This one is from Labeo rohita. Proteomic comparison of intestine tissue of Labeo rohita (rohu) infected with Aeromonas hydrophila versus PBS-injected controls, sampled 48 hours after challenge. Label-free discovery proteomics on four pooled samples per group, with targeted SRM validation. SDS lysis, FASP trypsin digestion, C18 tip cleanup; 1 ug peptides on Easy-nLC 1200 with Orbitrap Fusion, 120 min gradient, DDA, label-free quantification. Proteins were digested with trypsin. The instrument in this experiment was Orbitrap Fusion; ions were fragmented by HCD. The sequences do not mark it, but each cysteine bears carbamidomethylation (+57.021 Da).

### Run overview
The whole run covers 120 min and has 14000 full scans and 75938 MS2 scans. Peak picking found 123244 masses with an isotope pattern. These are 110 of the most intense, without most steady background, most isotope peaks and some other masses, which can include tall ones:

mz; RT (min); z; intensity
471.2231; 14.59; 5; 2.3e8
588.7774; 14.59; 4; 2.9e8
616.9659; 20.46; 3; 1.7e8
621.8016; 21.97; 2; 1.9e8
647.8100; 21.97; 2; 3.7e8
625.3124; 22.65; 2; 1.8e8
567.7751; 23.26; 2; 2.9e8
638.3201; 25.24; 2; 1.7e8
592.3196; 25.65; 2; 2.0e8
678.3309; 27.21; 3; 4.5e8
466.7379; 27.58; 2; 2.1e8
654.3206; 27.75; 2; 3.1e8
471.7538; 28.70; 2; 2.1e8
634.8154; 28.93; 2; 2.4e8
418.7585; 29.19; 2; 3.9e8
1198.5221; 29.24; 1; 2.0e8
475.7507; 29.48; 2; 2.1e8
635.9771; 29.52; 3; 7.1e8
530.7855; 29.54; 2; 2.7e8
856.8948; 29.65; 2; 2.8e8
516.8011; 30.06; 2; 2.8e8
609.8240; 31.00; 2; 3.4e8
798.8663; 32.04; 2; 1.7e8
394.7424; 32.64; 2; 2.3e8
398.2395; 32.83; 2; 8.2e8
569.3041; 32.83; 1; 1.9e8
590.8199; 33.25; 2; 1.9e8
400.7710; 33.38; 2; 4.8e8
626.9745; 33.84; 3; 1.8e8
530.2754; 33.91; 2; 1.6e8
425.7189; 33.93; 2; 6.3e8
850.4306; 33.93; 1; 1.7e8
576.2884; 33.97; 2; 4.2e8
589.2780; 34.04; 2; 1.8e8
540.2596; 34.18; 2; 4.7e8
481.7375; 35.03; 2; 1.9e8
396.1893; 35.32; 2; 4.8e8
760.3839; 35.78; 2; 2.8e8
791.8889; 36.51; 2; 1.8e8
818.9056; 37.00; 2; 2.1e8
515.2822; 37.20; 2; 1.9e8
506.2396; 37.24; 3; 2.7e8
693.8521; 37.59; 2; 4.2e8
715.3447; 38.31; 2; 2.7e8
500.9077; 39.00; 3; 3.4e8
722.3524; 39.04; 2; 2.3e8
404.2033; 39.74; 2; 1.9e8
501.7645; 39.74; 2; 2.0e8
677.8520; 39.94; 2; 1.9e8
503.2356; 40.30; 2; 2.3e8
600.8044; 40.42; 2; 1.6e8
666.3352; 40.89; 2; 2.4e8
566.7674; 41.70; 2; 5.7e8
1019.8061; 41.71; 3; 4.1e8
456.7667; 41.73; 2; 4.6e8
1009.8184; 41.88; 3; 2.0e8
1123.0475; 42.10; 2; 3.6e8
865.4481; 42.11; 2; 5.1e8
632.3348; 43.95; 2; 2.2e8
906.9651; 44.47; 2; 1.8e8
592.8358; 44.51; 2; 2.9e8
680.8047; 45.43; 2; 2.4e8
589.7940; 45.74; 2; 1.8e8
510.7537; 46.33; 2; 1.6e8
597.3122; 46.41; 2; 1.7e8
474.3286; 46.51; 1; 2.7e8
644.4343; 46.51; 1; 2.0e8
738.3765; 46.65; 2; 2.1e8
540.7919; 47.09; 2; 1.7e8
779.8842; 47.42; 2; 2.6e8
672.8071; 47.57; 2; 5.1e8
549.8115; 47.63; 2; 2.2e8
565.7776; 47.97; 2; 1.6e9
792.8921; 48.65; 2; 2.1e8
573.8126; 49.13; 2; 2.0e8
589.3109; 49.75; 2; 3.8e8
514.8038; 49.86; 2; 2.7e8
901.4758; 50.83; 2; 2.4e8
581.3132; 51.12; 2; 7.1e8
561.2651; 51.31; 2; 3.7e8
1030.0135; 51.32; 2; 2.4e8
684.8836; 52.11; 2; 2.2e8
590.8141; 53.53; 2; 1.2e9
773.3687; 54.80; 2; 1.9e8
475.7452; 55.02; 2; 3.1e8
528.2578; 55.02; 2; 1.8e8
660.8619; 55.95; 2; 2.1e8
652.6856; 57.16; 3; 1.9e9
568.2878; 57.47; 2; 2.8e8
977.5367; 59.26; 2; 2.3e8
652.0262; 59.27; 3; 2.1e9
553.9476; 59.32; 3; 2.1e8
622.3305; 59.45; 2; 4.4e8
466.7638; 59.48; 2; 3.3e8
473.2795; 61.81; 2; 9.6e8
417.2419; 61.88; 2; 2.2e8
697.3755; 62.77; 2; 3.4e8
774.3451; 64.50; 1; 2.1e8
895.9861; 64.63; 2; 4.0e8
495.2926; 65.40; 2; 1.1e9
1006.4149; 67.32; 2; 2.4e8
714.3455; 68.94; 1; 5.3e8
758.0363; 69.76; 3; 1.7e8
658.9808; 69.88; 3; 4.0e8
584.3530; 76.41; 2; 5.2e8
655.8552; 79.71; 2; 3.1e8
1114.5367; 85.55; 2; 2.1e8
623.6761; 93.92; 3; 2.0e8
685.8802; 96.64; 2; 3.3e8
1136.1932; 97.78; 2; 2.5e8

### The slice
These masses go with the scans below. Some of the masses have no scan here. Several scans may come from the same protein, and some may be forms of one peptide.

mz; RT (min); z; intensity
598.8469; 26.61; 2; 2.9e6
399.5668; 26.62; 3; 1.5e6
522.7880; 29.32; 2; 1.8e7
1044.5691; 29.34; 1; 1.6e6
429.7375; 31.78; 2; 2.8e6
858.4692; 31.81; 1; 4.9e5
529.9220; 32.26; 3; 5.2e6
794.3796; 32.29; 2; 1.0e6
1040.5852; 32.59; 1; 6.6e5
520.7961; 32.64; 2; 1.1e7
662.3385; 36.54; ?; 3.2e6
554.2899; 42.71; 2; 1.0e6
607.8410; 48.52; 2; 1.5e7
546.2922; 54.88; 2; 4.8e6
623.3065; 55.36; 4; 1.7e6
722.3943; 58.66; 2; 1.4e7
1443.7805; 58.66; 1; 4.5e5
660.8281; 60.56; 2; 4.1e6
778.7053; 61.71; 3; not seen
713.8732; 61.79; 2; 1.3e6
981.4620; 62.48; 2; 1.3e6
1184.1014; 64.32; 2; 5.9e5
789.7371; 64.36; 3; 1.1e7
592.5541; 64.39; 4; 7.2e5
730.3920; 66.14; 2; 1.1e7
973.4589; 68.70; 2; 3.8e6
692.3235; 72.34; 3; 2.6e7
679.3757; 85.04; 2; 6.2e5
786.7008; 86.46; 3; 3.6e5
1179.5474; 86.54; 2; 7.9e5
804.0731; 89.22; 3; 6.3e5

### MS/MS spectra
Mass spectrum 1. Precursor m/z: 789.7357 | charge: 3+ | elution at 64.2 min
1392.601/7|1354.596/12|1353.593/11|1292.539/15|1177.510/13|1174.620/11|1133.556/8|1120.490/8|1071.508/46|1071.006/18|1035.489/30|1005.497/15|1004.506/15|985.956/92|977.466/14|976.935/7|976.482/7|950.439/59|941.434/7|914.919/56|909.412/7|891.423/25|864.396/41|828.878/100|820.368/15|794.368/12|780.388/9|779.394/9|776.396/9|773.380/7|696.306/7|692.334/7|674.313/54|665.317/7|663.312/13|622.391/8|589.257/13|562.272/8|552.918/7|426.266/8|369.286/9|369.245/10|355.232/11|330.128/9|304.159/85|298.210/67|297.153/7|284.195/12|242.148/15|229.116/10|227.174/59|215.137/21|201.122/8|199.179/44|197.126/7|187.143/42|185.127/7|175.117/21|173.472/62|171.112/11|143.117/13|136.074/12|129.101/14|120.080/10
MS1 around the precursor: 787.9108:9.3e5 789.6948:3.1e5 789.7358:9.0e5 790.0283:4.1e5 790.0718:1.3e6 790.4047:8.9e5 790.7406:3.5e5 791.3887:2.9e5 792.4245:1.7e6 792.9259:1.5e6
Interpretation: LLAVAATAPPDAPNRDEVFDER (0.99)
Source protein: Vinculin (ROHU_031525, A0A498LMD3)
Peak assignments: [(175.117, "y1"), (304.159, "y2"), (665.317, "y5"), (794.368, "y6"), (674.313, "y11++"), (828.878, "y14++"), (864.396, "y15++"), (914.919, "y16++"), (950.439, "y17++"), (985.956, "y18++"), (1035.489, "y19++"), (1071.006, "y20++"), (227.174, "b2"), (298.210, "b3"), (820.368, "y14-NH3++"), (941.434, "y17-H2O++"), (622.391, "b7-H2O"), (199.179, "a2"), (143.117, "internal-AV-CO"), (171.112, "internal-AV"), (185.127, "internal-LA"), (201.122, "internal-EV-CO"), (229.116, "internal-EV"), (242.148, "internal-AVA"), (284.195, "internal-LAV"), (355.232, "internal-LAVA"), (120.080, "imm. F"), (1071.508, "y20++ iso1")]

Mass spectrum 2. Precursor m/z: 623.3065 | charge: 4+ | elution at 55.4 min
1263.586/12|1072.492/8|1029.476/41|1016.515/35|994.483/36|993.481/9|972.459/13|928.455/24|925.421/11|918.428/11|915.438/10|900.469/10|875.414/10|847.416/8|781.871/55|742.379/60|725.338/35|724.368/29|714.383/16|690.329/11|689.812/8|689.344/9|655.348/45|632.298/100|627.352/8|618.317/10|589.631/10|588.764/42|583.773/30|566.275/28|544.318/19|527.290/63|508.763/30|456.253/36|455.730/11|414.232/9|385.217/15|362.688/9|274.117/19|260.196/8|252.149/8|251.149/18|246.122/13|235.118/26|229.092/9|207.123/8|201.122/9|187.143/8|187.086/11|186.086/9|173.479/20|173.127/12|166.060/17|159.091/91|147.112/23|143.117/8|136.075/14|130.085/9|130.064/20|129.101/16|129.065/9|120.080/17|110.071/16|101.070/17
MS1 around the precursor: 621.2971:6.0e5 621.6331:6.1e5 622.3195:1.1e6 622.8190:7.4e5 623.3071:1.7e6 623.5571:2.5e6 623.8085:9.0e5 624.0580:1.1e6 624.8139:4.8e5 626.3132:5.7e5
Interpretation: RIDAAQSWLADPHGGPEGEENIK (0.99)
Source protein: Vinculin (ROHU_031525, A0A498LMD3)
Peak assignments: [(147.112, "y1"), (260.196, "y2"), (689.344, "y6"), (915.438, "y8"), (972.459, "y9"), (1029.476, "y10"), (583.773, "y11++"), (1263.586, "y12"), (632.298, "y12++"), (689.812, "y13++"), (725.338, "y14++"), (781.871, "y15++"), (918.428, "y17++"), (385.217, "b3"), (456.253, "b4"), (527.290, "b5"), (655.348, "b6"), (742.379, "b7"), (928.455, "b8"), (129.101, "y1-H2O"), (130.085, "y1-NH3"), (724.368, "b7-H2O"), (362.688, "b7-H2O++"), (455.730, "b8-H2O++"), (627.352, "a6"), (714.383, "a7"), (900.469, "a8"), (207.123, "internal-PH-CO"), (235.118, "internal-PH"), (246.122, "internal-SW-CO"), (274.117, "internal-SW"), (101.070, "imm. Q"), (110.071, "imm. H"), (159.091, "imm. W")]

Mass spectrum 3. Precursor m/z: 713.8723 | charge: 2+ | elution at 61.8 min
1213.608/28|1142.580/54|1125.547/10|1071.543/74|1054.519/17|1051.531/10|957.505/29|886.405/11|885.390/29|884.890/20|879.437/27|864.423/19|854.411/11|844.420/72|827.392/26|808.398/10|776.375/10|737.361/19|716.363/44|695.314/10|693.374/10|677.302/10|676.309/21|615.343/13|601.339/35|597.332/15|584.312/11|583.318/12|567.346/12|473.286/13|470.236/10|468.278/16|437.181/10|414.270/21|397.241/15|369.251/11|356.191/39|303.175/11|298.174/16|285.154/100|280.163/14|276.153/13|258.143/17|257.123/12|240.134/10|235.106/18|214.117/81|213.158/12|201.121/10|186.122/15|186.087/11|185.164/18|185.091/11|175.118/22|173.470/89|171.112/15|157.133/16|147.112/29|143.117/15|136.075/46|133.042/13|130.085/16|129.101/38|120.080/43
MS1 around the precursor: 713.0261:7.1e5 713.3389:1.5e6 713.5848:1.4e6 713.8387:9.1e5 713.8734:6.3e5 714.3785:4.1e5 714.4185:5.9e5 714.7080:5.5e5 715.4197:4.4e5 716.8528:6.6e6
Interpretation: (+43.01)-AVAANIQDQGLQR (0.90)
Source protein: Vinculin (ROHU_031525, A0A498LMD3)
Peak assignments: [(175.118, "y1"), (303.175, "y2"), (473.286, "y4"), (601.339, "y5"), (716.363, "y6"), (844.420, "y7"), (957.505, "y8"), (1071.543, "y9"), (1142.580, "y10"), (1213.608, "y11"), (214.117, "b2"), (285.154, "b3"), (356.191, "b4"), (470.236, "b5"), (583.318, "b6"), (584.312, "y5-NH3"), (827.392, "y7-NH3"), (1054.519, "y9-NH3"), (1125.547, "y10-NH3"), (808.398, "b8-H2O"), (186.122, "a2"), (143.117, "internal-VA-CO"), (171.112, "internal-VA"), (186.087, "internal-AN"), (257.123, "internal-AAN")]

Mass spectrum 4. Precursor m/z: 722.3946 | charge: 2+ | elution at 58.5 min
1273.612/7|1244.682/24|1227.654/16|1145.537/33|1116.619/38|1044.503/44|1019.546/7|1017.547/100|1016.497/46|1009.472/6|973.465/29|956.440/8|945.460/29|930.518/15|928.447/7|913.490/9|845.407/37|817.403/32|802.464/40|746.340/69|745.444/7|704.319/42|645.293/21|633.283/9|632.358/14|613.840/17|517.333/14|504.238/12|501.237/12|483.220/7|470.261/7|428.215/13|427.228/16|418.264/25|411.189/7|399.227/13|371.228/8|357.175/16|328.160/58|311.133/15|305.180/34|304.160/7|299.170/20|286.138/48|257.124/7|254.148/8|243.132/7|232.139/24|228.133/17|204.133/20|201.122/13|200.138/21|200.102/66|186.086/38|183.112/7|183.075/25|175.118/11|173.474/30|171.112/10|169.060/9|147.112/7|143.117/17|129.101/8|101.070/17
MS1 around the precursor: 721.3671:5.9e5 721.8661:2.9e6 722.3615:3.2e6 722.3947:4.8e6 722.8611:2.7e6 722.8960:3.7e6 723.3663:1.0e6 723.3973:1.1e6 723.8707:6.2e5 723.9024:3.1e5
Interpretation: AQQVSQGLDVLTGK (0.99)
Source protein: Vinculin (ROHU_031525, A0A498LMD3)
Peak assignments: [(147.112, "y1"), (204.133, "y2"), (305.180, "y3"), (418.264, "y4"), (517.333, "y5"), (632.358, "y6"), (745.444, "y7"), (802.464, "y8"), (930.518, "y9"), (1017.547, "y10"), (1116.619, "y11"), (1244.682, "y12"), (200.102, "b2"), (328.160, "b3"), (427.228, "b4"), (129.101, "y1-H2O"), (913.490, "y9-NH3"), (1227.654, "y12-NH3"), (613.840, "y12-H2O++"), (183.075, "b2-NH3"), (311.133, "b3-NH3"), (143.117, "internal-GL-CO"), (171.112, "internal-GL"), (200.138, "internal-QV-CO"), (228.133, "internal-QV"), (257.124, "internal-QQ"), (286.138, "internal-GLD"), (371.228, "internal-VLTG"), (101.070, "imm. Q")]
Likely interfering peptide: ANLEAQIAEAEER/2 at m/z 722.36, with y1 175.118, b2 186.086, b3 299.170, y2 304.160, b4 428.215, y4 504.238, y5 633.283, y6 704.319, y7 817.403, y8 945.460, y9 1016.497, y10 1145.537

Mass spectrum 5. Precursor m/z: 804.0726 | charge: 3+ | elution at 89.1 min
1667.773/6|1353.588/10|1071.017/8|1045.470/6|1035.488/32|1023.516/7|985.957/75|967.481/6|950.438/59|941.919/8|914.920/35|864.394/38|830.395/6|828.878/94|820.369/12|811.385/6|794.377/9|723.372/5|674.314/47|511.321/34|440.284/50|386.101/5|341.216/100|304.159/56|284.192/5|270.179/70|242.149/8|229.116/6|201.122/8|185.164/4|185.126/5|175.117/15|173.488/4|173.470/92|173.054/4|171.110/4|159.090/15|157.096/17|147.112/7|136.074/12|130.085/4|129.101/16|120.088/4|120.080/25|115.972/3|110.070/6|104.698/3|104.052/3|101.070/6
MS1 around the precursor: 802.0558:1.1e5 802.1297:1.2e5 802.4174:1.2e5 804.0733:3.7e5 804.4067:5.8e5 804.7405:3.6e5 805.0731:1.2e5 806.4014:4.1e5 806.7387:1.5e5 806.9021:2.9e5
Compared with scan 1, the neutral mass is about 43.01 Da heavier. Shared peaks include scan 1's y11++, y14++, y15++, y16++, y17++, y18++, y19++ and y20++. Shifted by that mass: scan 1's b2 to 270.179, b3 to 341.216.
Interpretation: (+43.01)-LLAVAATAPPDAPNRDEVFDER (0.85)
Source protein: Vinculin (ROHU_031525, A0A498LMD3)
Peak assignments: [(175.117, "y1"), (304.159, "y2"), (674.314, "y11++"), (828.878, "y14++"), (864.394, "y15++"), (914.920, "y16++"), (950.438, "y17++"), (985.957, "y18++"), (1035.488, "y19++"), (1071.017, "y20++"), (157.096, "b1"), (270.179, "b2"), (341.216, "b3"), (440.284, "b4"), (511.321, "b5"), (820.369, "y14-NH3++"), (941.919, "y17-NH3++"), (129.101, "a1"), (171.110, "internal-AV"), (185.126, "internal-LA"), (201.122, "internal-EV-CO"), (229.116, "internal-EV"), (242.149, "internal-AVA"), (120.080, "imm. F")]

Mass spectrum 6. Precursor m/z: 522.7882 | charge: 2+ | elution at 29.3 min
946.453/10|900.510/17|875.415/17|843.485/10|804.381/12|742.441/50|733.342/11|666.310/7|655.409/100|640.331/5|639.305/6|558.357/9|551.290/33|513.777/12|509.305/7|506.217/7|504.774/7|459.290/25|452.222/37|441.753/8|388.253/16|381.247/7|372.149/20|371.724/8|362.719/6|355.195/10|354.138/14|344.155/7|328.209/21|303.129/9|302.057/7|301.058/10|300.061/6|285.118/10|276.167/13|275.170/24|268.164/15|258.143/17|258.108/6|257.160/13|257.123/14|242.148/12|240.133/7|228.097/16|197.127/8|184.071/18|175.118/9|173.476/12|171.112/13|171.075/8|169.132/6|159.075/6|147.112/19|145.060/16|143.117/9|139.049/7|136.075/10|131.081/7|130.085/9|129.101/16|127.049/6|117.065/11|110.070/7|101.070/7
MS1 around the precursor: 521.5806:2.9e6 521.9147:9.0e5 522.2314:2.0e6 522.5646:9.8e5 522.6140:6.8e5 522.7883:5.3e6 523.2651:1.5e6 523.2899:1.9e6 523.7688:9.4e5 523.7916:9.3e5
Interpretation: GSGTSPVAIQK (0.99)
Source protein: Vinculin (ROHU_031525, A0A498LMD3)
Peak assignments: [(147.112, "y1"), (275.170, "y2"), (388.253, "y3"), (459.290, "y4"), (558.357, "y5"), (655.409, "y6"), (328.209, "y6++"), (742.441, "y7"), (371.724, "y7++"), (843.485, "y8"), (900.510, "y9"), (145.060, "b2"), (303.129, "b4"), (129.101, "y1-H2O"), (130.085, "y1-NH3"), (257.160, "y2-H2O"), (258.143, "y2-NH3"), (362.719, "y7-H2O++"), (441.753, "y9-H2O++"), (127.049, "b2-H2O"), (184.071, "b3-H2O"), (285.118, "b4-H2O"), (372.149, "b5-H2O"), (639.305, "b8-H2O"), (117.065, "a2"), (513.777, "p-H2O++"), (131.081, "internal-GT-CO"), (143.117, "internal-VA-CO"), (159.075, "internal-GT"), (169.132, "internal-PV-CO"), (171.112, "internal-VA"), (197.127, "internal-PV"), (242.148, "internal-IQ"), (268.164, "internal-PVA"), (355.195, "internal-SPVA"), (381.247, "internal-PVAI"), (509.305, "internal-PVAIQ"), (101.070, "imm. Q")]

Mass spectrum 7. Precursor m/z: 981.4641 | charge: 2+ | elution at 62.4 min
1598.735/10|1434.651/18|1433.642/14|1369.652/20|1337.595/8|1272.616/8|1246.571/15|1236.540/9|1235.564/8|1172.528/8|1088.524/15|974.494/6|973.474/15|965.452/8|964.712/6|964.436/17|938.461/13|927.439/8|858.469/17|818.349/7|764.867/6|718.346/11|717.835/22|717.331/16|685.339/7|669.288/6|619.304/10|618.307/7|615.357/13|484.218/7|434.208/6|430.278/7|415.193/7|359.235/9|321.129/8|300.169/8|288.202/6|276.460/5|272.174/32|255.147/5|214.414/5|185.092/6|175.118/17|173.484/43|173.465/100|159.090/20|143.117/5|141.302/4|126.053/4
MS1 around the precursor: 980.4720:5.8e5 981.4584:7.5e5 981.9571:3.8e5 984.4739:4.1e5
Interpretation: WIDNPTM(+15.99)DDSGVGQAAIR (0.90)
Source protein: Vinculin (ROHU_031525, A0A498LMD3)
Peak assignments: [(175.118, "y1"), (288.202, "y2"), (359.235, "y3"), (430.278, "y4"), (615.357, "y6"), (858.469, "y9"), (1088.524, "y11"), (1235.564, "y12"), (1433.642, "y14"), (717.331, "y14++"), (300.169, "b2"), (415.193, "b3"), (1272.616, "y13-CH4SO"), (1369.652, "y14-CH4SO"), (1598.735, "y16-CH4SO"), (272.174, "a2"), (159.090, "imm. W"), (717.835, "y14++ iso1"), (1434.651, "y14 iso1")]

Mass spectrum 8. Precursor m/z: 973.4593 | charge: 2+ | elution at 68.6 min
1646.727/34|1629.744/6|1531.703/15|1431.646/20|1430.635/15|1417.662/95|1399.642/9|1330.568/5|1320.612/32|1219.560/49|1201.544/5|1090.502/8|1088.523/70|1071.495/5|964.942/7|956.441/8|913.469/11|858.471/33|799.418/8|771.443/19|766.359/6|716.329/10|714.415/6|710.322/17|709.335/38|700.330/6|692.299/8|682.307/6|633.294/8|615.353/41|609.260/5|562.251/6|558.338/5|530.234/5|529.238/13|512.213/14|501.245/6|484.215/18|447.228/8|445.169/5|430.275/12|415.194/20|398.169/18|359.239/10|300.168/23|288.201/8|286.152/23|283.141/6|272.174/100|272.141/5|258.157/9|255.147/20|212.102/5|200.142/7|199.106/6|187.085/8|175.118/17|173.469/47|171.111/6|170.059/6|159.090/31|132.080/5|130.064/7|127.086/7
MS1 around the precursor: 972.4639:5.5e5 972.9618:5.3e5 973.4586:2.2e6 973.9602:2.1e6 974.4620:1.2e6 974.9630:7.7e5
Against scan 7, the neutral mass is about 16.01 Da lighter. Shared peaks include that scan's b3, y1, y2, y3, y4, y6, y9 and y11. Moved by the same mass, divided by the ion's charge: scan 7's y12 to 1219.560, y14 to 1417.662, y14++ to 709.335.
Interpretation: WIDNPTMDDSGVGQAAIR (0.99)
Source protein: Vinculin (ROHU_031525, A0A498LMD3)
Peak assignments: [(175.118, "y1"), (288.201, "y2"), (359.239, "y3"), (430.275, "y4"), (558.338, "y5"), (615.353, "y6"), (714.415, "y7"), (771.443, "y8"), (858.471, "y9"), (1088.523, "y11"), (1219.560, "y12"), (1320.612, "y13"), (1417.662, "y14"), (709.335, "y14++"), (1531.703, "y15"), (766.359, "y15++"), (1646.727, "y16"), (300.168, "b2"), (415.194, "b3"), (529.238, "b4"), (1071.495, "y11-NH3"), (1201.544, "y12-H2O"), (1399.642, "y14-H2O"), (700.330, "y14-H2O++"), (512.213, "b4-NH3"), (609.260, "b5-NH3"), (272.174, "a2"), (501.245, "a4"), (964.942, "p-NH3++"), (171.111, "internal-PT-CO"), (199.106, "internal-PT"), (212.102, "internal-NP"), (445.169, "internal-PTMD"), (159.090, "imm. W")]

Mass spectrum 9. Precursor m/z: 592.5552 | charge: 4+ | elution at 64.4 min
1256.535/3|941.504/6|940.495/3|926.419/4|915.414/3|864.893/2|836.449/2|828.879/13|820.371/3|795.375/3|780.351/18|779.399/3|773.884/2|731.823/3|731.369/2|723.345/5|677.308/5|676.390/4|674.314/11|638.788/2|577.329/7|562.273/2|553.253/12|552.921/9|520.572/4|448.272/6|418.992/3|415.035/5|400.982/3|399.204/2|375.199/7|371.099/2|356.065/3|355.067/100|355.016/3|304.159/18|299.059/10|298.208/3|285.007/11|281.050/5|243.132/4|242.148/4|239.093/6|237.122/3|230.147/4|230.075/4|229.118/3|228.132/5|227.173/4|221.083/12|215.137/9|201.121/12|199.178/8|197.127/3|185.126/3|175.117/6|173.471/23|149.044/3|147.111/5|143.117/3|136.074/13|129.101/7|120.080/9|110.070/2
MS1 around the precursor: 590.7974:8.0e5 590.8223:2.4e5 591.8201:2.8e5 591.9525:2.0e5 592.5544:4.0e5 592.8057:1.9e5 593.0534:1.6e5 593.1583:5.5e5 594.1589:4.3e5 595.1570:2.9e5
Same neutral mass as scan 1, at another charge and at about the same time. Shared peaks include scan 1's b2, b3, y1, y2, y11++ and y14++.
Interpretation: LLAVAATAPPDAPNRDEVFDER (0.90)
Source protein: Vinculin (ROHU_031525, A0A498LMD3)
Peak assignments: [(175.117, "y1"), (304.159, "y2"), (638.788, "y10++"), (674.314, "y11++"), (731.823, "y12++"), (780.351, "y13++"), (520.572, "y13+++"), (828.879, "y14++"), (552.921, "y14+++"), (227.173, "b2"), (298.208, "b3"), (820.371, "y14-NH3++"), (199.178, "a2"), (242.148, "internal-AVA"), (120.080, "imm. F"), (553.253, "y14+++ iso1")]

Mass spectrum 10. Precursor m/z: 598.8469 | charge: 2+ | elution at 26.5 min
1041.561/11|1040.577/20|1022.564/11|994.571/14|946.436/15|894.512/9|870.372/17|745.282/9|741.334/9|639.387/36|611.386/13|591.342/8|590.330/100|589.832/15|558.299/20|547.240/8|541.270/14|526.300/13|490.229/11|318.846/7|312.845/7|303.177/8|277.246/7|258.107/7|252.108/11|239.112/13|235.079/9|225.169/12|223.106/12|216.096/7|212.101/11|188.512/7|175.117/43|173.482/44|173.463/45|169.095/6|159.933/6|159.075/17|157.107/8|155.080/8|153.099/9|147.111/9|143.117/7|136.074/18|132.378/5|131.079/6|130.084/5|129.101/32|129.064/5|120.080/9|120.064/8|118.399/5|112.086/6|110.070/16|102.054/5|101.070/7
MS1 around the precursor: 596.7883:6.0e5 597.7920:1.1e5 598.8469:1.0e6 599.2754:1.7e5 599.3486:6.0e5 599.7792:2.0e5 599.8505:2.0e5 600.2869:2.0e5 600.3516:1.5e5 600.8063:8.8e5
Interpretation: RLANALPASQR (0.99)
Source protein: Vinculin (ROHU_031525, A0A498LMD3)
Peak assignments: [(175.117, "y1"), (303.177, "y2"), (558.299, "y5"), (1040.577, "y10"), (526.300, "b5"), (639.387, "b6"), (894.512, "b9"), (1022.564, "b10"), (157.107, "y1-H2O"), (541.270, "y5-NH3"), (994.571, "a10"), (589.832, "p-H2O++"), (590.330, "p-NH3++"), (101.070, "imm. Q"), (112.086, "imm. R-NH3")]

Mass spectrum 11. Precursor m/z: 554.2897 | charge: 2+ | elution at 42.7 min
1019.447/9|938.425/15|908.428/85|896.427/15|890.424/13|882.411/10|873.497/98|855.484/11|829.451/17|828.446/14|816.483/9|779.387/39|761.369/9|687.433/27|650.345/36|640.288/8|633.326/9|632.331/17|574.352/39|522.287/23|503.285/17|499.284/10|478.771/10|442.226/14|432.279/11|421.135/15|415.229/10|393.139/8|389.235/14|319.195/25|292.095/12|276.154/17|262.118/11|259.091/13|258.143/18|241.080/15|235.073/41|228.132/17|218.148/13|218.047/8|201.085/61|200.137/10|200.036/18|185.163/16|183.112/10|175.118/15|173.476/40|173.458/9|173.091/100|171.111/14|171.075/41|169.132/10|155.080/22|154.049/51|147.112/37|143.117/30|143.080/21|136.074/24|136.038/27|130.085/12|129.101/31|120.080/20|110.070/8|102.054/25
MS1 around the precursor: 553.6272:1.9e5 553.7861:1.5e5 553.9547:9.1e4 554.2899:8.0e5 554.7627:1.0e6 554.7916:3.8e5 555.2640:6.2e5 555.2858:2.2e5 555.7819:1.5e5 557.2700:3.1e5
Interpretation: SM(+15.99)GEIAALTAK (0.99)
Source protein: Vinculin (ROHU_031525, A0A498LMD3)
Peak assignments: [(147.112, "y1"), (218.148, "y2"), (319.195, "y3"), (432.279, "y4"), (574.352, "y6"), (687.433, "y7"), (816.483, "y8"), (873.497, "y9"), (235.073, "b2"), (292.095, "b3"), (421.135, "b4"), (890.424, "b9"), (129.101, "y1-H2O"), (130.085, "y1-NH3"), (200.137, "y2-H2O"), (855.484, "y9-H2O"), (171.075, "b2-CH4SO"), (393.139, "a4"), (522.287, "p-CH4SO++"), (102.054, "imm. E")]
Likely interfering peptide: AEEEFNIEK/2 at m/z 554.76, with b2 201.085, y2 276.154, y3 389.235, y5 650.345, y6 779.387, y7 908.428

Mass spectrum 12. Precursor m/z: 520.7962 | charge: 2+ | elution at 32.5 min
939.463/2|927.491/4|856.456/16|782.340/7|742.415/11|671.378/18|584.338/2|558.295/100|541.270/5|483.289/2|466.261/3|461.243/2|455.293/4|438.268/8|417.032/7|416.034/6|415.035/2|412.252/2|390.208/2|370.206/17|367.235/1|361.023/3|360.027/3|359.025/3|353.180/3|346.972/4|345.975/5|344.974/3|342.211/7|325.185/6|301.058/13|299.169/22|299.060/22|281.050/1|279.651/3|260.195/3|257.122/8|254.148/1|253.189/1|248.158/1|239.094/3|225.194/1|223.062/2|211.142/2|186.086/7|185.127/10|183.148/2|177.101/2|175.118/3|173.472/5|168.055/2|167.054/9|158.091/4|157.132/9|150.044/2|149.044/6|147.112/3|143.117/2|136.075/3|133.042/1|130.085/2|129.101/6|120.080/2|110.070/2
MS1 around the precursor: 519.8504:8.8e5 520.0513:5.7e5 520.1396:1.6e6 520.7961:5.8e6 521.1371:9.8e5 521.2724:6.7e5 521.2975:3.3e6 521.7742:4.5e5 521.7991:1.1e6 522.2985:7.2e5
Relative to scan 10, this peptide measures about 156.10 Da lighter. Shared peaks include scan 10's y1 and y5. Moved by the same mass: scan 10's b5 to 370.206 (b4 here), b6 to 483.289 (b5 here).
Interpretation: LANALPASQR (0.99)
Source protein: Vinculin (ROHU_031525, A0A498LMD3)
Peak assignments: [(175.118, "y1"), (390.208, "y3"), (461.243, "y4"), (558.295, "y5"), (279.651, "y5++"), (671.378, "y6"), (742.415, "y7"), (856.456, "y8"), (927.491, "y9"), (185.127, "b2"), (299.169, "b3"), (370.206, "b4"), (483.289, "b5"), (158.091, "y1-NH3"), (541.270, "y5-NH3"), (353.180, "b4-NH3"), (466.261, "b5-NH3"), (157.132, "a2"), (342.211, "a4"), (455.293, "a5"), (183.148, "internal-LP-CO"), (186.086, "internal-AN"), (211.142, "internal-LP"), (257.122, "internal-ANA")]

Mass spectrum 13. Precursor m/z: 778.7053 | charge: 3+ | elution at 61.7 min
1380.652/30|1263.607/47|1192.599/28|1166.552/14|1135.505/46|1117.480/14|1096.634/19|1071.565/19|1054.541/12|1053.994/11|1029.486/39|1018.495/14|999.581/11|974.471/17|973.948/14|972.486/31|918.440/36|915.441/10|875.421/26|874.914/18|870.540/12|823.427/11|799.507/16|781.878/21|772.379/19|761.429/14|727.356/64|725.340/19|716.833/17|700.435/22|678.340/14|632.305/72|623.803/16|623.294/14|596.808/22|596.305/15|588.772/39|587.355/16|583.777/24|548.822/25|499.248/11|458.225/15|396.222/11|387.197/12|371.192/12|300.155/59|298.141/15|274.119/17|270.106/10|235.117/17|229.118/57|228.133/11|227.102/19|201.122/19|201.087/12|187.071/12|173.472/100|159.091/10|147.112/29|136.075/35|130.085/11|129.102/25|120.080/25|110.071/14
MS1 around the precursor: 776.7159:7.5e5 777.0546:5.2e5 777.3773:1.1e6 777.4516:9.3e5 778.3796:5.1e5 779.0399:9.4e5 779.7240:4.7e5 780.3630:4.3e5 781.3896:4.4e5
Against scan 2, this peptide measures about 156.10 Da lighter. The peaks in common include that scan's y8, y10, y11++, y12, y12++, y14++, y15++ and y17++. Moved by the same mass: that scan's b3 to 229.118 (b2 here), b4 to 300.155 (b3 here), b5 to 371.192 (b4 here), b6 to 499.248 (b5 here).
Interpretation: IDAAQSWLADPHGGPEGEENIK (0.99)
Source protein: Vinculin (ROHU_031525, A0A498LMD3)
Peak assignments: [(147.112, "y1"), (915.441, "y8"), (458.225, "y8++"), (1029.486, "y10"), (1166.552, "y11"), (583.777, "y11++"), (1263.607, "y12"), (632.305, "y12++"), (725.340, "y14++"), (781.878, "y15++"), (874.914, "y16++"), (918.440, "y17++"), (229.118, "b2"), (300.155, "b3"), (371.192, "b4"), (499.248, "b5"), (129.102, "y1-H2O"), (130.085, "y1-NH3"), (623.294, "y12-H2O++"), (716.833, "y14-NH3++"), (973.948, "y18-NH3++"), (201.122, "a2"), (110.071, "imm. H"), (159.091, "imm. W"), (875.421, "y16++ iso1")]

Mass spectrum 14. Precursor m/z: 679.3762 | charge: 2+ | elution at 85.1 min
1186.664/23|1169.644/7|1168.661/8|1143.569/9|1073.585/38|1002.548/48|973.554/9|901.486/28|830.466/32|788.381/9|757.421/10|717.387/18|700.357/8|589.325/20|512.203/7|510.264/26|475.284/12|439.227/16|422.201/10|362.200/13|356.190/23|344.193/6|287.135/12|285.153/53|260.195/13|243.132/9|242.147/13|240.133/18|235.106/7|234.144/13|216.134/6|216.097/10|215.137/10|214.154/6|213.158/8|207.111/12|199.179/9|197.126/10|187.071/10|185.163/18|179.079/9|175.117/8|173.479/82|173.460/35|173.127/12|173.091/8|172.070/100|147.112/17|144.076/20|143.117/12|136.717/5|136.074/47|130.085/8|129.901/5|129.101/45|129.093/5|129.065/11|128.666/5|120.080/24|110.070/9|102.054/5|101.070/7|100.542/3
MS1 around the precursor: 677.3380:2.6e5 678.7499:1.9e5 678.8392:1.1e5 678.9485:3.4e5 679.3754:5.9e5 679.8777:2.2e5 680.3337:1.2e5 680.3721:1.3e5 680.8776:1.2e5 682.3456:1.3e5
Interpretation: (+43.01)-QIATALQNLQSK (0.90)
Source protein: Vinculin (ROHU_031525, A0A498LMD3)
Peak assignments: [(147.112, "y1"), (234.144, "y2"), (362.200, "y3"), (475.284, "y4"), (589.325, "y5"), (717.387, "y6"), (830.466, "y7"), (1002.548, "y9"), (1073.585, "y10"), (1186.664, "y11"), (172.070, "b1"), (285.153, "b2"), (356.190, "b3"), (129.101, "y1-H2O"), (130.085, "y1-NH3"), (216.134, "y2-H2O"), (344.193, "y3-H2O"), (700.357, "y6-NH3"), (1168.661, "y11-H2O"), (1169.644, "y11-NH3"), (439.227, "b4-H2O"), (510.264, "b5-H2O"), (144.076, "a1"), (173.091, "internal-AT"), (214.154, "internal-LQ-CO"), (216.097, "internal-QS"), (242.147, "internal-LQ"), (101.070, "imm. Q")]

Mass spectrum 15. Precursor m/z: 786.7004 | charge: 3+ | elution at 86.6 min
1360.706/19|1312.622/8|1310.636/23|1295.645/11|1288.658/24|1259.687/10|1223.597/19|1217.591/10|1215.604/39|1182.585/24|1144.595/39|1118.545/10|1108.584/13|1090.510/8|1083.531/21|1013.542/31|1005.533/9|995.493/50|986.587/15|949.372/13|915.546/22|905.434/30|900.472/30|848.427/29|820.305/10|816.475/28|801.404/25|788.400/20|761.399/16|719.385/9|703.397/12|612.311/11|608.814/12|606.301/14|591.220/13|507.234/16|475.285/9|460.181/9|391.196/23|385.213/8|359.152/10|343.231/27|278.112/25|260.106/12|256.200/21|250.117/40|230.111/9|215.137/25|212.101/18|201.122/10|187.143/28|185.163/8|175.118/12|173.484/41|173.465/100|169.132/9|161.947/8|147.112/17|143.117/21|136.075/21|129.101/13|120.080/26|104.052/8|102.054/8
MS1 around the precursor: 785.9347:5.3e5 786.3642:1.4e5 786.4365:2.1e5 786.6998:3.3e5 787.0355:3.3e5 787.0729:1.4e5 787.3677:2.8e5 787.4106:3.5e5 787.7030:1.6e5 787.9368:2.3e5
Interpretation: MQEAMTQEVSDIFSDTTTPVK (0.99)
Source protein: Vinculin (ROHU_031525, A0A498LMD3)
Peak assignments: [(147.112, "y1"), (343.231, "y3"), (761.399, "y7"), (848.427, "y8"), (995.493, "y9"), (1108.584, "y10"), (1223.597, "y11"), (612.311, "y11++"), (1310.636, "y12"), (260.106, "b2"), (460.181, "b4"), (591.220, "b5"), (949.372, "b8"), (129.101, "y1-H2O"), (359.152, "internal-TQE"), (102.054, "imm. E"), (104.052, "imm. M"), (120.080, "imm. F")]

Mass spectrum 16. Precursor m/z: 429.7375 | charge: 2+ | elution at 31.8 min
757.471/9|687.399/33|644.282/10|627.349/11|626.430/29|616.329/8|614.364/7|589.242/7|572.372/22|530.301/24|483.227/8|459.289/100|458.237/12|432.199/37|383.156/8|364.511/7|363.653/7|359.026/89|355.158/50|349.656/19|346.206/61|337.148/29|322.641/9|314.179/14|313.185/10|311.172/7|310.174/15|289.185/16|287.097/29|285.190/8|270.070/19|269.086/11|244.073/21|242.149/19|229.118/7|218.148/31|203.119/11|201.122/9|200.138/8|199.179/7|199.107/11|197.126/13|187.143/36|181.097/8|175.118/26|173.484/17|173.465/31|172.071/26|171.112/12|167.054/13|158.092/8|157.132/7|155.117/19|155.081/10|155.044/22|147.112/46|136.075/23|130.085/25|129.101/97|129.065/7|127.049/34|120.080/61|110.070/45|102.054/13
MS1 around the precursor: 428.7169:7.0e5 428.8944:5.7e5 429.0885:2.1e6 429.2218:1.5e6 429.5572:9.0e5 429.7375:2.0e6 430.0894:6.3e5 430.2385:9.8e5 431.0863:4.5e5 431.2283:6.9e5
Interpretation: GNDIIGAAK (0.99)
Source protein: Vinculin (ROHU_031525, A0A498LMD3)
Peak assignments: [(147.112, "y1"), (218.148, "y2"), (289.185, "y3"), (346.206, "y4"), (459.289, "y5"), (572.372, "y6"), (687.399, "y7"), (172.071, "b2"), (287.097, "b3"), (129.101, "y1-H2O"), (130.085, "y1-NH3"), (200.138, "y2-H2O"), (201.122, "y2-NH3"), (155.044, "b2-NH3"), (269.086, "b3-H2O"), (270.070, "b3-NH3"), (383.156, "b4-NH3"), (242.149, "internal-IGA"), (313.185, "internal-IGAA")]

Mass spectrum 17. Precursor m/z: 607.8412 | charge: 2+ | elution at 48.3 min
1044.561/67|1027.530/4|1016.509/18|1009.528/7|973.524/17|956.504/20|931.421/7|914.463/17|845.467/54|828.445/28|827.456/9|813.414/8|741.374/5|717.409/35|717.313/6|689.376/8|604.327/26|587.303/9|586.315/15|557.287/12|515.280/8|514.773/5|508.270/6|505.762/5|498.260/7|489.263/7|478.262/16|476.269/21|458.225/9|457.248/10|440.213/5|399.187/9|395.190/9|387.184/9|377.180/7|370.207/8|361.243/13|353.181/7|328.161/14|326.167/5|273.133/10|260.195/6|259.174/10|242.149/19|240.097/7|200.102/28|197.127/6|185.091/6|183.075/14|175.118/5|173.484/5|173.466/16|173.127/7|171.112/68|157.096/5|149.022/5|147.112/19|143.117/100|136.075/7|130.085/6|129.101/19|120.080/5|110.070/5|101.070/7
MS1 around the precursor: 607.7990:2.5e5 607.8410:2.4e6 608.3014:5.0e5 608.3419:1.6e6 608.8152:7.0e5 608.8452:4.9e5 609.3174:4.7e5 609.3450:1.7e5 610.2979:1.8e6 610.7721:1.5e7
Interpretation: AVAQQLQDTLK (0.99)
Source protein: Vinculin (ROHU_031525, A0A498LMD3)
Peak assignments: [(147.112, "y1"), (260.195, "y2"), (361.243, "y3"), (476.269, "y4"), (604.327, "y5"), (717.409, "y6"), (845.467, "y7"), (973.524, "y8"), (1044.561, "y9"), (171.112, "b2"), (242.149, "b3"), (370.207, "b4"), (498.260, "b5"), (129.101, "y1-H2O"), (130.085, "y1-NH3"), (586.315, "y5-H2O"), (587.303, "y5-NH3"), (827.456, "y7-H2O"), (828.445, "y7-NH3"), (956.504, "y8-NH3"), (478.262, "y8-H2O++"), (1027.530, "y9-NH3"), (353.181, "b4-NH3"), (143.117, "a2"), (200.102, "internal-AQ"), (328.161, "internal-AQQ"), (458.225, "internal-LQDT"), (101.070, "imm. Q")]

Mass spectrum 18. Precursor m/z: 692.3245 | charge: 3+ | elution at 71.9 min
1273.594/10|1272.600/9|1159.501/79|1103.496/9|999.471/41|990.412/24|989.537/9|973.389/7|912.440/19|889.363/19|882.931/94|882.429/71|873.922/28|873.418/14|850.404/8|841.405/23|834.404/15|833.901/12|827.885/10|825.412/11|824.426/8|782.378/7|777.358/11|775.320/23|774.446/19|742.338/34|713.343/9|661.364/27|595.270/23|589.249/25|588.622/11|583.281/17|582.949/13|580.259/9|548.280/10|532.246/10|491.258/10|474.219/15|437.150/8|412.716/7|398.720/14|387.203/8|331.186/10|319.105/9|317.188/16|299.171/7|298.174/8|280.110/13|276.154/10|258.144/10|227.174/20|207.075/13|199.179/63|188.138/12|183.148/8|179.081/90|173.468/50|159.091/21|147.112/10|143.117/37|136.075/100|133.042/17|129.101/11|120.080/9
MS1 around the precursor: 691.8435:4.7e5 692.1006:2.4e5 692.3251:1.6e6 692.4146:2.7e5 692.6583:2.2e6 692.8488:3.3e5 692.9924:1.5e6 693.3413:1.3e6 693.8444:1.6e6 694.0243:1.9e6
Interpretation: KESELRYMM(+15.99)DDIQLCK (0.15); KESELRYM(+15.99)MDDIQLCK (0.10)
The doubt is over which residue is modified.
Source protein: BMERB domain-containing protein 1 (H4Q32_010428, A0ABQ8MUL1), if the peptide is right
Peak assignments, taking the likeliest candidate: [(147.112, "y1"), (548.280, "y4"), (661.364, "y5"), (331.186, "y5++"), (258.144, "b2"), (474.219, "b4"), (129.101, "y1-H2O"), (873.418, "y7-H2O"), (133.042, "imm. C(cam)"), (136.075, "imm. Y")]

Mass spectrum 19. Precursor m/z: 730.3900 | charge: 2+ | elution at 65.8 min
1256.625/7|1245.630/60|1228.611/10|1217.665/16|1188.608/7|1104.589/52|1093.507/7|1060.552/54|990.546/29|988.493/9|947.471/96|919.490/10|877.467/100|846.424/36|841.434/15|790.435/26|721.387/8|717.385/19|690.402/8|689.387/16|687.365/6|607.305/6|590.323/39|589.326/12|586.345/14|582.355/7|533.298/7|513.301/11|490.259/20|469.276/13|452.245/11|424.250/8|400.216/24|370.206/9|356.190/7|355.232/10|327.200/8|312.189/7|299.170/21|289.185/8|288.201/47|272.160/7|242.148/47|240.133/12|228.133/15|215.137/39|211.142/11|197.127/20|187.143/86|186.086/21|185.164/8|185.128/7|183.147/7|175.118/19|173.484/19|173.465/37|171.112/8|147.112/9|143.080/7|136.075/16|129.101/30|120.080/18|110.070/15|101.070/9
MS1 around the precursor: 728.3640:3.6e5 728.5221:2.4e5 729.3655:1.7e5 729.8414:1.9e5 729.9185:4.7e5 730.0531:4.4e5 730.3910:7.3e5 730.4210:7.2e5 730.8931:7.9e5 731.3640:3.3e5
Interpretation: TLGQLTEQVSDLR (0.99)
Source protein: Vinculin (ROHU_031525, A0A498LMD3)
Peak assignments: [(175.118, "y1"), (288.201, "y2"), (490.259, "y4"), (589.326, "y5"), (717.385, "y6"), (846.424, "y7"), (947.471, "y8"), (1060.552, "y9"), (1188.608, "y10"), (1245.630, "y11"), (215.137, "b2"), (272.160, "b3"), (400.216, "b4"), (513.301, "b5"), (1228.611, "y11-NH3"), (197.127, "b2-H2O"), (187.143, "a2"), (721.387, "p-H2O++"), (171.112, "internal-LG"), (186.086, "internal-GQ"), (228.133, "internal-QV"), (299.170, "internal-LGQ"), (101.070, "imm. Q")]
Likely interfering peptide: AAVINISTVGGSITR/2 at m/z 729.92, with b2 143.080, b3 242.148, b4 355.232, b5 469.276, y5 533.298, b6 582.355, y6 590.323, y7 689.387, y8 790.435, y9 877.467, y10 990.546, y11 1104.589

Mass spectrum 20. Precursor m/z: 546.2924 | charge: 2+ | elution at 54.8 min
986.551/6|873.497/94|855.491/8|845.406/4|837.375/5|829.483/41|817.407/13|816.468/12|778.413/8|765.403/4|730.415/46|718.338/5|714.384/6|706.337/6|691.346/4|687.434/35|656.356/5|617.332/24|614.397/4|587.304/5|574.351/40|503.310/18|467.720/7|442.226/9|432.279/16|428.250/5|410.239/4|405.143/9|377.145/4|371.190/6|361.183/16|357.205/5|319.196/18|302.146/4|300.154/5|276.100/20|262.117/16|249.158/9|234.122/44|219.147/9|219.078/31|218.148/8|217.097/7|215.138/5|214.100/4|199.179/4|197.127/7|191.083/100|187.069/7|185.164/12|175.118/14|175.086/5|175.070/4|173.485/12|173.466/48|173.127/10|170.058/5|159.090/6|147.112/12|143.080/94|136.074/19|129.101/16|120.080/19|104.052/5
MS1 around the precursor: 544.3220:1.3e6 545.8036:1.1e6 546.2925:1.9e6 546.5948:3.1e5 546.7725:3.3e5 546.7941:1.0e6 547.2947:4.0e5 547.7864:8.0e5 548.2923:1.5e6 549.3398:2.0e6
Compared with scan 11, the neutral mass is about 15.99 Da lighter. The peaks in common include scan 11's y1, y2, y3, y4, y6, y7, y8 and y9. Moved by the same mass: that scan's b2 to 219.078, b3 to 276.100, b4 to 405.143.
Interpretation: SMGEIAALTAK (0.99)
Source protein: Vinculin (ROHU_031525, A0A498LMD3)
Peak assignments: [(147.112, "y1"), (218.148, "y2"), (319.196, "y3"), (432.279, "y4"), (503.310, "y5"), (574.351, "y6"), (687.434, "y7"), (816.468, "y8"), (873.497, "y9"), (219.078, "b2"), (276.100, "b3"), (405.143, "b4"), (129.101, "y1-H2O"), (855.491, "y9-H2O"), (428.250, "y9-H2O++"), (191.083, "a2"), (377.145, "a4"), (143.080, "internal-AA"), (187.069, "internal-GE"), (197.127, "internal-LT-H2O"), (215.138, "internal-LT"), (300.154, "internal-GEI"), (371.190, "internal-GEIA"), (104.052, "imm. M")]

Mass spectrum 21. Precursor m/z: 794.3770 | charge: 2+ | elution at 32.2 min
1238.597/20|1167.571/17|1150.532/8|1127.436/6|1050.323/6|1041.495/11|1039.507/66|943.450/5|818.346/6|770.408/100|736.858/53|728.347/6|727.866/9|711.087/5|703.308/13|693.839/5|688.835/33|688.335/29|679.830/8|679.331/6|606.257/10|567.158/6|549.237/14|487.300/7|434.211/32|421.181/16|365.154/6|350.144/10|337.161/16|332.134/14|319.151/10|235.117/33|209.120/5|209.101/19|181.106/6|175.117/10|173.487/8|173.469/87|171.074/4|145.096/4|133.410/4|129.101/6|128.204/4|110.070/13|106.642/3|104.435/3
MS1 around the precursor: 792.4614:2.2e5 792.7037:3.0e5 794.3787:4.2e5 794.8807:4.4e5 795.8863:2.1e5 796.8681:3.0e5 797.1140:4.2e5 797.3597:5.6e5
Interpretation: DPHAQPGDPGEQAIR (0.99)
Source protein: Vinculin (ROHU_031525, A0A498LMD3)
Peak assignments: [(175.117, "y1"), (487.300, "y4"), (770.408, "y7"), (1039.507, "y10"), (1167.571, "y11"), (1238.597, "y12"), (688.335, "y13++"), (736.858, "y14++"), (350.144, "b3"), (421.181, "b4"), (549.237, "b5"), (703.308, "b7"), (818.346, "b8"), (434.211, "y8-H2O++"), (1150.532, "y11-NH3"), (679.331, "y13-H2O++"), (679.830, "y13-NH3++"), (728.347, "y14-NH3++"), (332.134, "b3-H2O"), (606.257, "b12-H2O++"), (181.106, "internal-HA-CO"), (209.101, "internal-HA"), (235.117, "internal-PH"), (337.161, "internal-HAQ"), (110.070, "imm. H"), (688.835, "y13++ iso1")]

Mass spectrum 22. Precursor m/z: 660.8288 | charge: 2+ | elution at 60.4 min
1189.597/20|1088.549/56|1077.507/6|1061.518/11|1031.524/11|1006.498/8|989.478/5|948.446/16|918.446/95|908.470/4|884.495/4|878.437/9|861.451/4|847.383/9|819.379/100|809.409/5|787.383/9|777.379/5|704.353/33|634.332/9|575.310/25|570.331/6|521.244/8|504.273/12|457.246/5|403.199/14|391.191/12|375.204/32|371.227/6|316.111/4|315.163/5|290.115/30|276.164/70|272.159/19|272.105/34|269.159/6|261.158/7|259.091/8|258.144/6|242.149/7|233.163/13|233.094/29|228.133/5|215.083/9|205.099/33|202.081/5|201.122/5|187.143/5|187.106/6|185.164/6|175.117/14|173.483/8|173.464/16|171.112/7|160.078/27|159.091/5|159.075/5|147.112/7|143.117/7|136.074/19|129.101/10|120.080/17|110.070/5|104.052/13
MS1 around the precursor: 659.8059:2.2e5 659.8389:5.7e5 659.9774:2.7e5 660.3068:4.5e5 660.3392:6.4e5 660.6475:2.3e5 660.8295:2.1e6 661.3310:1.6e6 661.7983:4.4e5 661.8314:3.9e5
Interpretation: MTGLVDEAIDTR (0.99)
Source protein: Vinculin (ROHU_031525, A0A498LMD3)
Peak assignments: [(175.117, "y1"), (276.164, "y2"), (391.191, "y3"), (504.273, "y4"), (575.310, "y5"), (704.353, "y6"), (819.379, "y7"), (918.446, "y8"), (1031.524, "y9"), (1088.549, "y10"), (1189.597, "y11"), (233.094, "b2"), (290.115, "b3"), (403.199, "b4"), (215.083, "b2-H2O"), (272.105, "b3-H2O"), (205.099, "a2"), (375.204, "a4"), (143.117, "internal-GL-CO"), (159.075, "internal-TG"), (171.112, "internal-GL"), (272.159, "internal-TGL"), (316.111, "internal-DEA"), (371.227, "internal-TGLV"), (104.052, "imm. M")]

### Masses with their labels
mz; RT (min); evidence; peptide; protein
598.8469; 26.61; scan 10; RLANALPASQR; Vinculin (A0A498LMD3)
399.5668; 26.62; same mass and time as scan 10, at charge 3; RLANALPASQR; Vinculin (A0A498LMD3)
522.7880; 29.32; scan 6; GSGTSPVAIQK; Vinculin (A0A498LMD3)
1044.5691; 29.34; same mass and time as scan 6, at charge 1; GSGTSPVAIQK; Vinculin (A0A498LMD3)
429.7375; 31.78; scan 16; GNDIIGAAK; Vinculin (A0A498LMD3)
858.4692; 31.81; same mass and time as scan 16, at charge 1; GNDIIGAAK; Vinculin (A0A498LMD3)
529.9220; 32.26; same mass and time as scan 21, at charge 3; DPHAQPGDPGEQAIR; Vinculin (A0A498LMD3)
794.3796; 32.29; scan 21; DPHAQPGDPGEQAIR; Vinculin (A0A498LMD3)
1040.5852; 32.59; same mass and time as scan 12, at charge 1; LANALPASQR; Vinculin (A0A498LMD3)
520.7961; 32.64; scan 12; LANALPASQR; Vinculin (A0A498LMD3)
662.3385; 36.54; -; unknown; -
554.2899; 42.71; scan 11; SM(+15.99)GEIAALTAK; Vinculin (A0A498LMD3)
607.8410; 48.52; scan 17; AVAQQLQDTLK; Vinculin (A0A498LMD3)
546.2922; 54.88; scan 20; SMGEIAALTAK; Vinculin (A0A498LMD3)
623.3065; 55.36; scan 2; RIDAAQSWLADPHGGPEGEENIK; Vinculin (A0A498LMD3)
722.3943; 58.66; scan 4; AQQVSQGLDVLTGK; Vinculin (A0A498LMD3)
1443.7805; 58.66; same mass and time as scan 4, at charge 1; AQQVSQGLDVLTGK; Vinculin (A0A498LMD3)
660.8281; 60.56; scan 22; MTGLVDEAIDTR; Vinculin (A0A498LMD3)
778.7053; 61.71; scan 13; IDAAQSWLADPHGGPEGEENIK; Vinculin (A0A498LMD3)
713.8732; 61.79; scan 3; (+43.01)-AVAANIQDQGLQR; Vinculin (A0A498LMD3)
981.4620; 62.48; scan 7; WIDNPTM(+15.99)DDSGVGQAAIR; Vinculin (A0A498LMD3)
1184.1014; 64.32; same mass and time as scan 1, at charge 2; LLAVAATAPPDAPNRDEVFDER; Vinculin (A0A498LMD3)
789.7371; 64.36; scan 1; LLAVAATAPPDAPNRDEVFDER; Vinculin (A0A498LMD3)
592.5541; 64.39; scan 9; LLAVAATAPPDAPNRDEVFDER; Vinculin (A0A498LMD3)
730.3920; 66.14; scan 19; TLGQLTEQVSDLR; Vinculin (A0A498LMD3)
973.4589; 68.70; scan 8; WIDNPTMDDSGVGQAAIR; Vinculin (A0A498LMD3)
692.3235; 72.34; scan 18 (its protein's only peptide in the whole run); KESELRYMM(+15.99)DDIQLCK (only a guess); BMERB domain-containing protein 1 (A0ABQ8MUL1), if the peptide is right (rests on one peptide)
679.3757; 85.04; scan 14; (+43.01)-QIATALQNLQSK; Vinculin (A0A498LMD3)
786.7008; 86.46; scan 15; MQEAMTQEVSDIFSDTTTPVK; Vinculin (A0A498LMD3)
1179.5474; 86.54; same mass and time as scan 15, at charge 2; MQEAMTQEVSDIFSDTTTPVK; Vinculin (A0A498LMD3)
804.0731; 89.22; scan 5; (+43.01)-LLAVAATAPPDAPNRDEVFDER; Vinculin (A0A498LMD3)

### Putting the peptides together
- Scans 1, 2, 3, 4, 5, 6, 7, 8, 9, 10, 11, 12, 13, 14, 15, 16, 17, 19, 20, 21 and 22: 17 peptides of Vinculin (ROHU_031525, A0A498LMD3). These scans cover residues 286-300, 327-339, 342-366, 387-409, 434-444, 465-476, 503-520, 528-538, 571-581, 587-629, 709-720, 803-815 and 916-924 of its 1066 residues.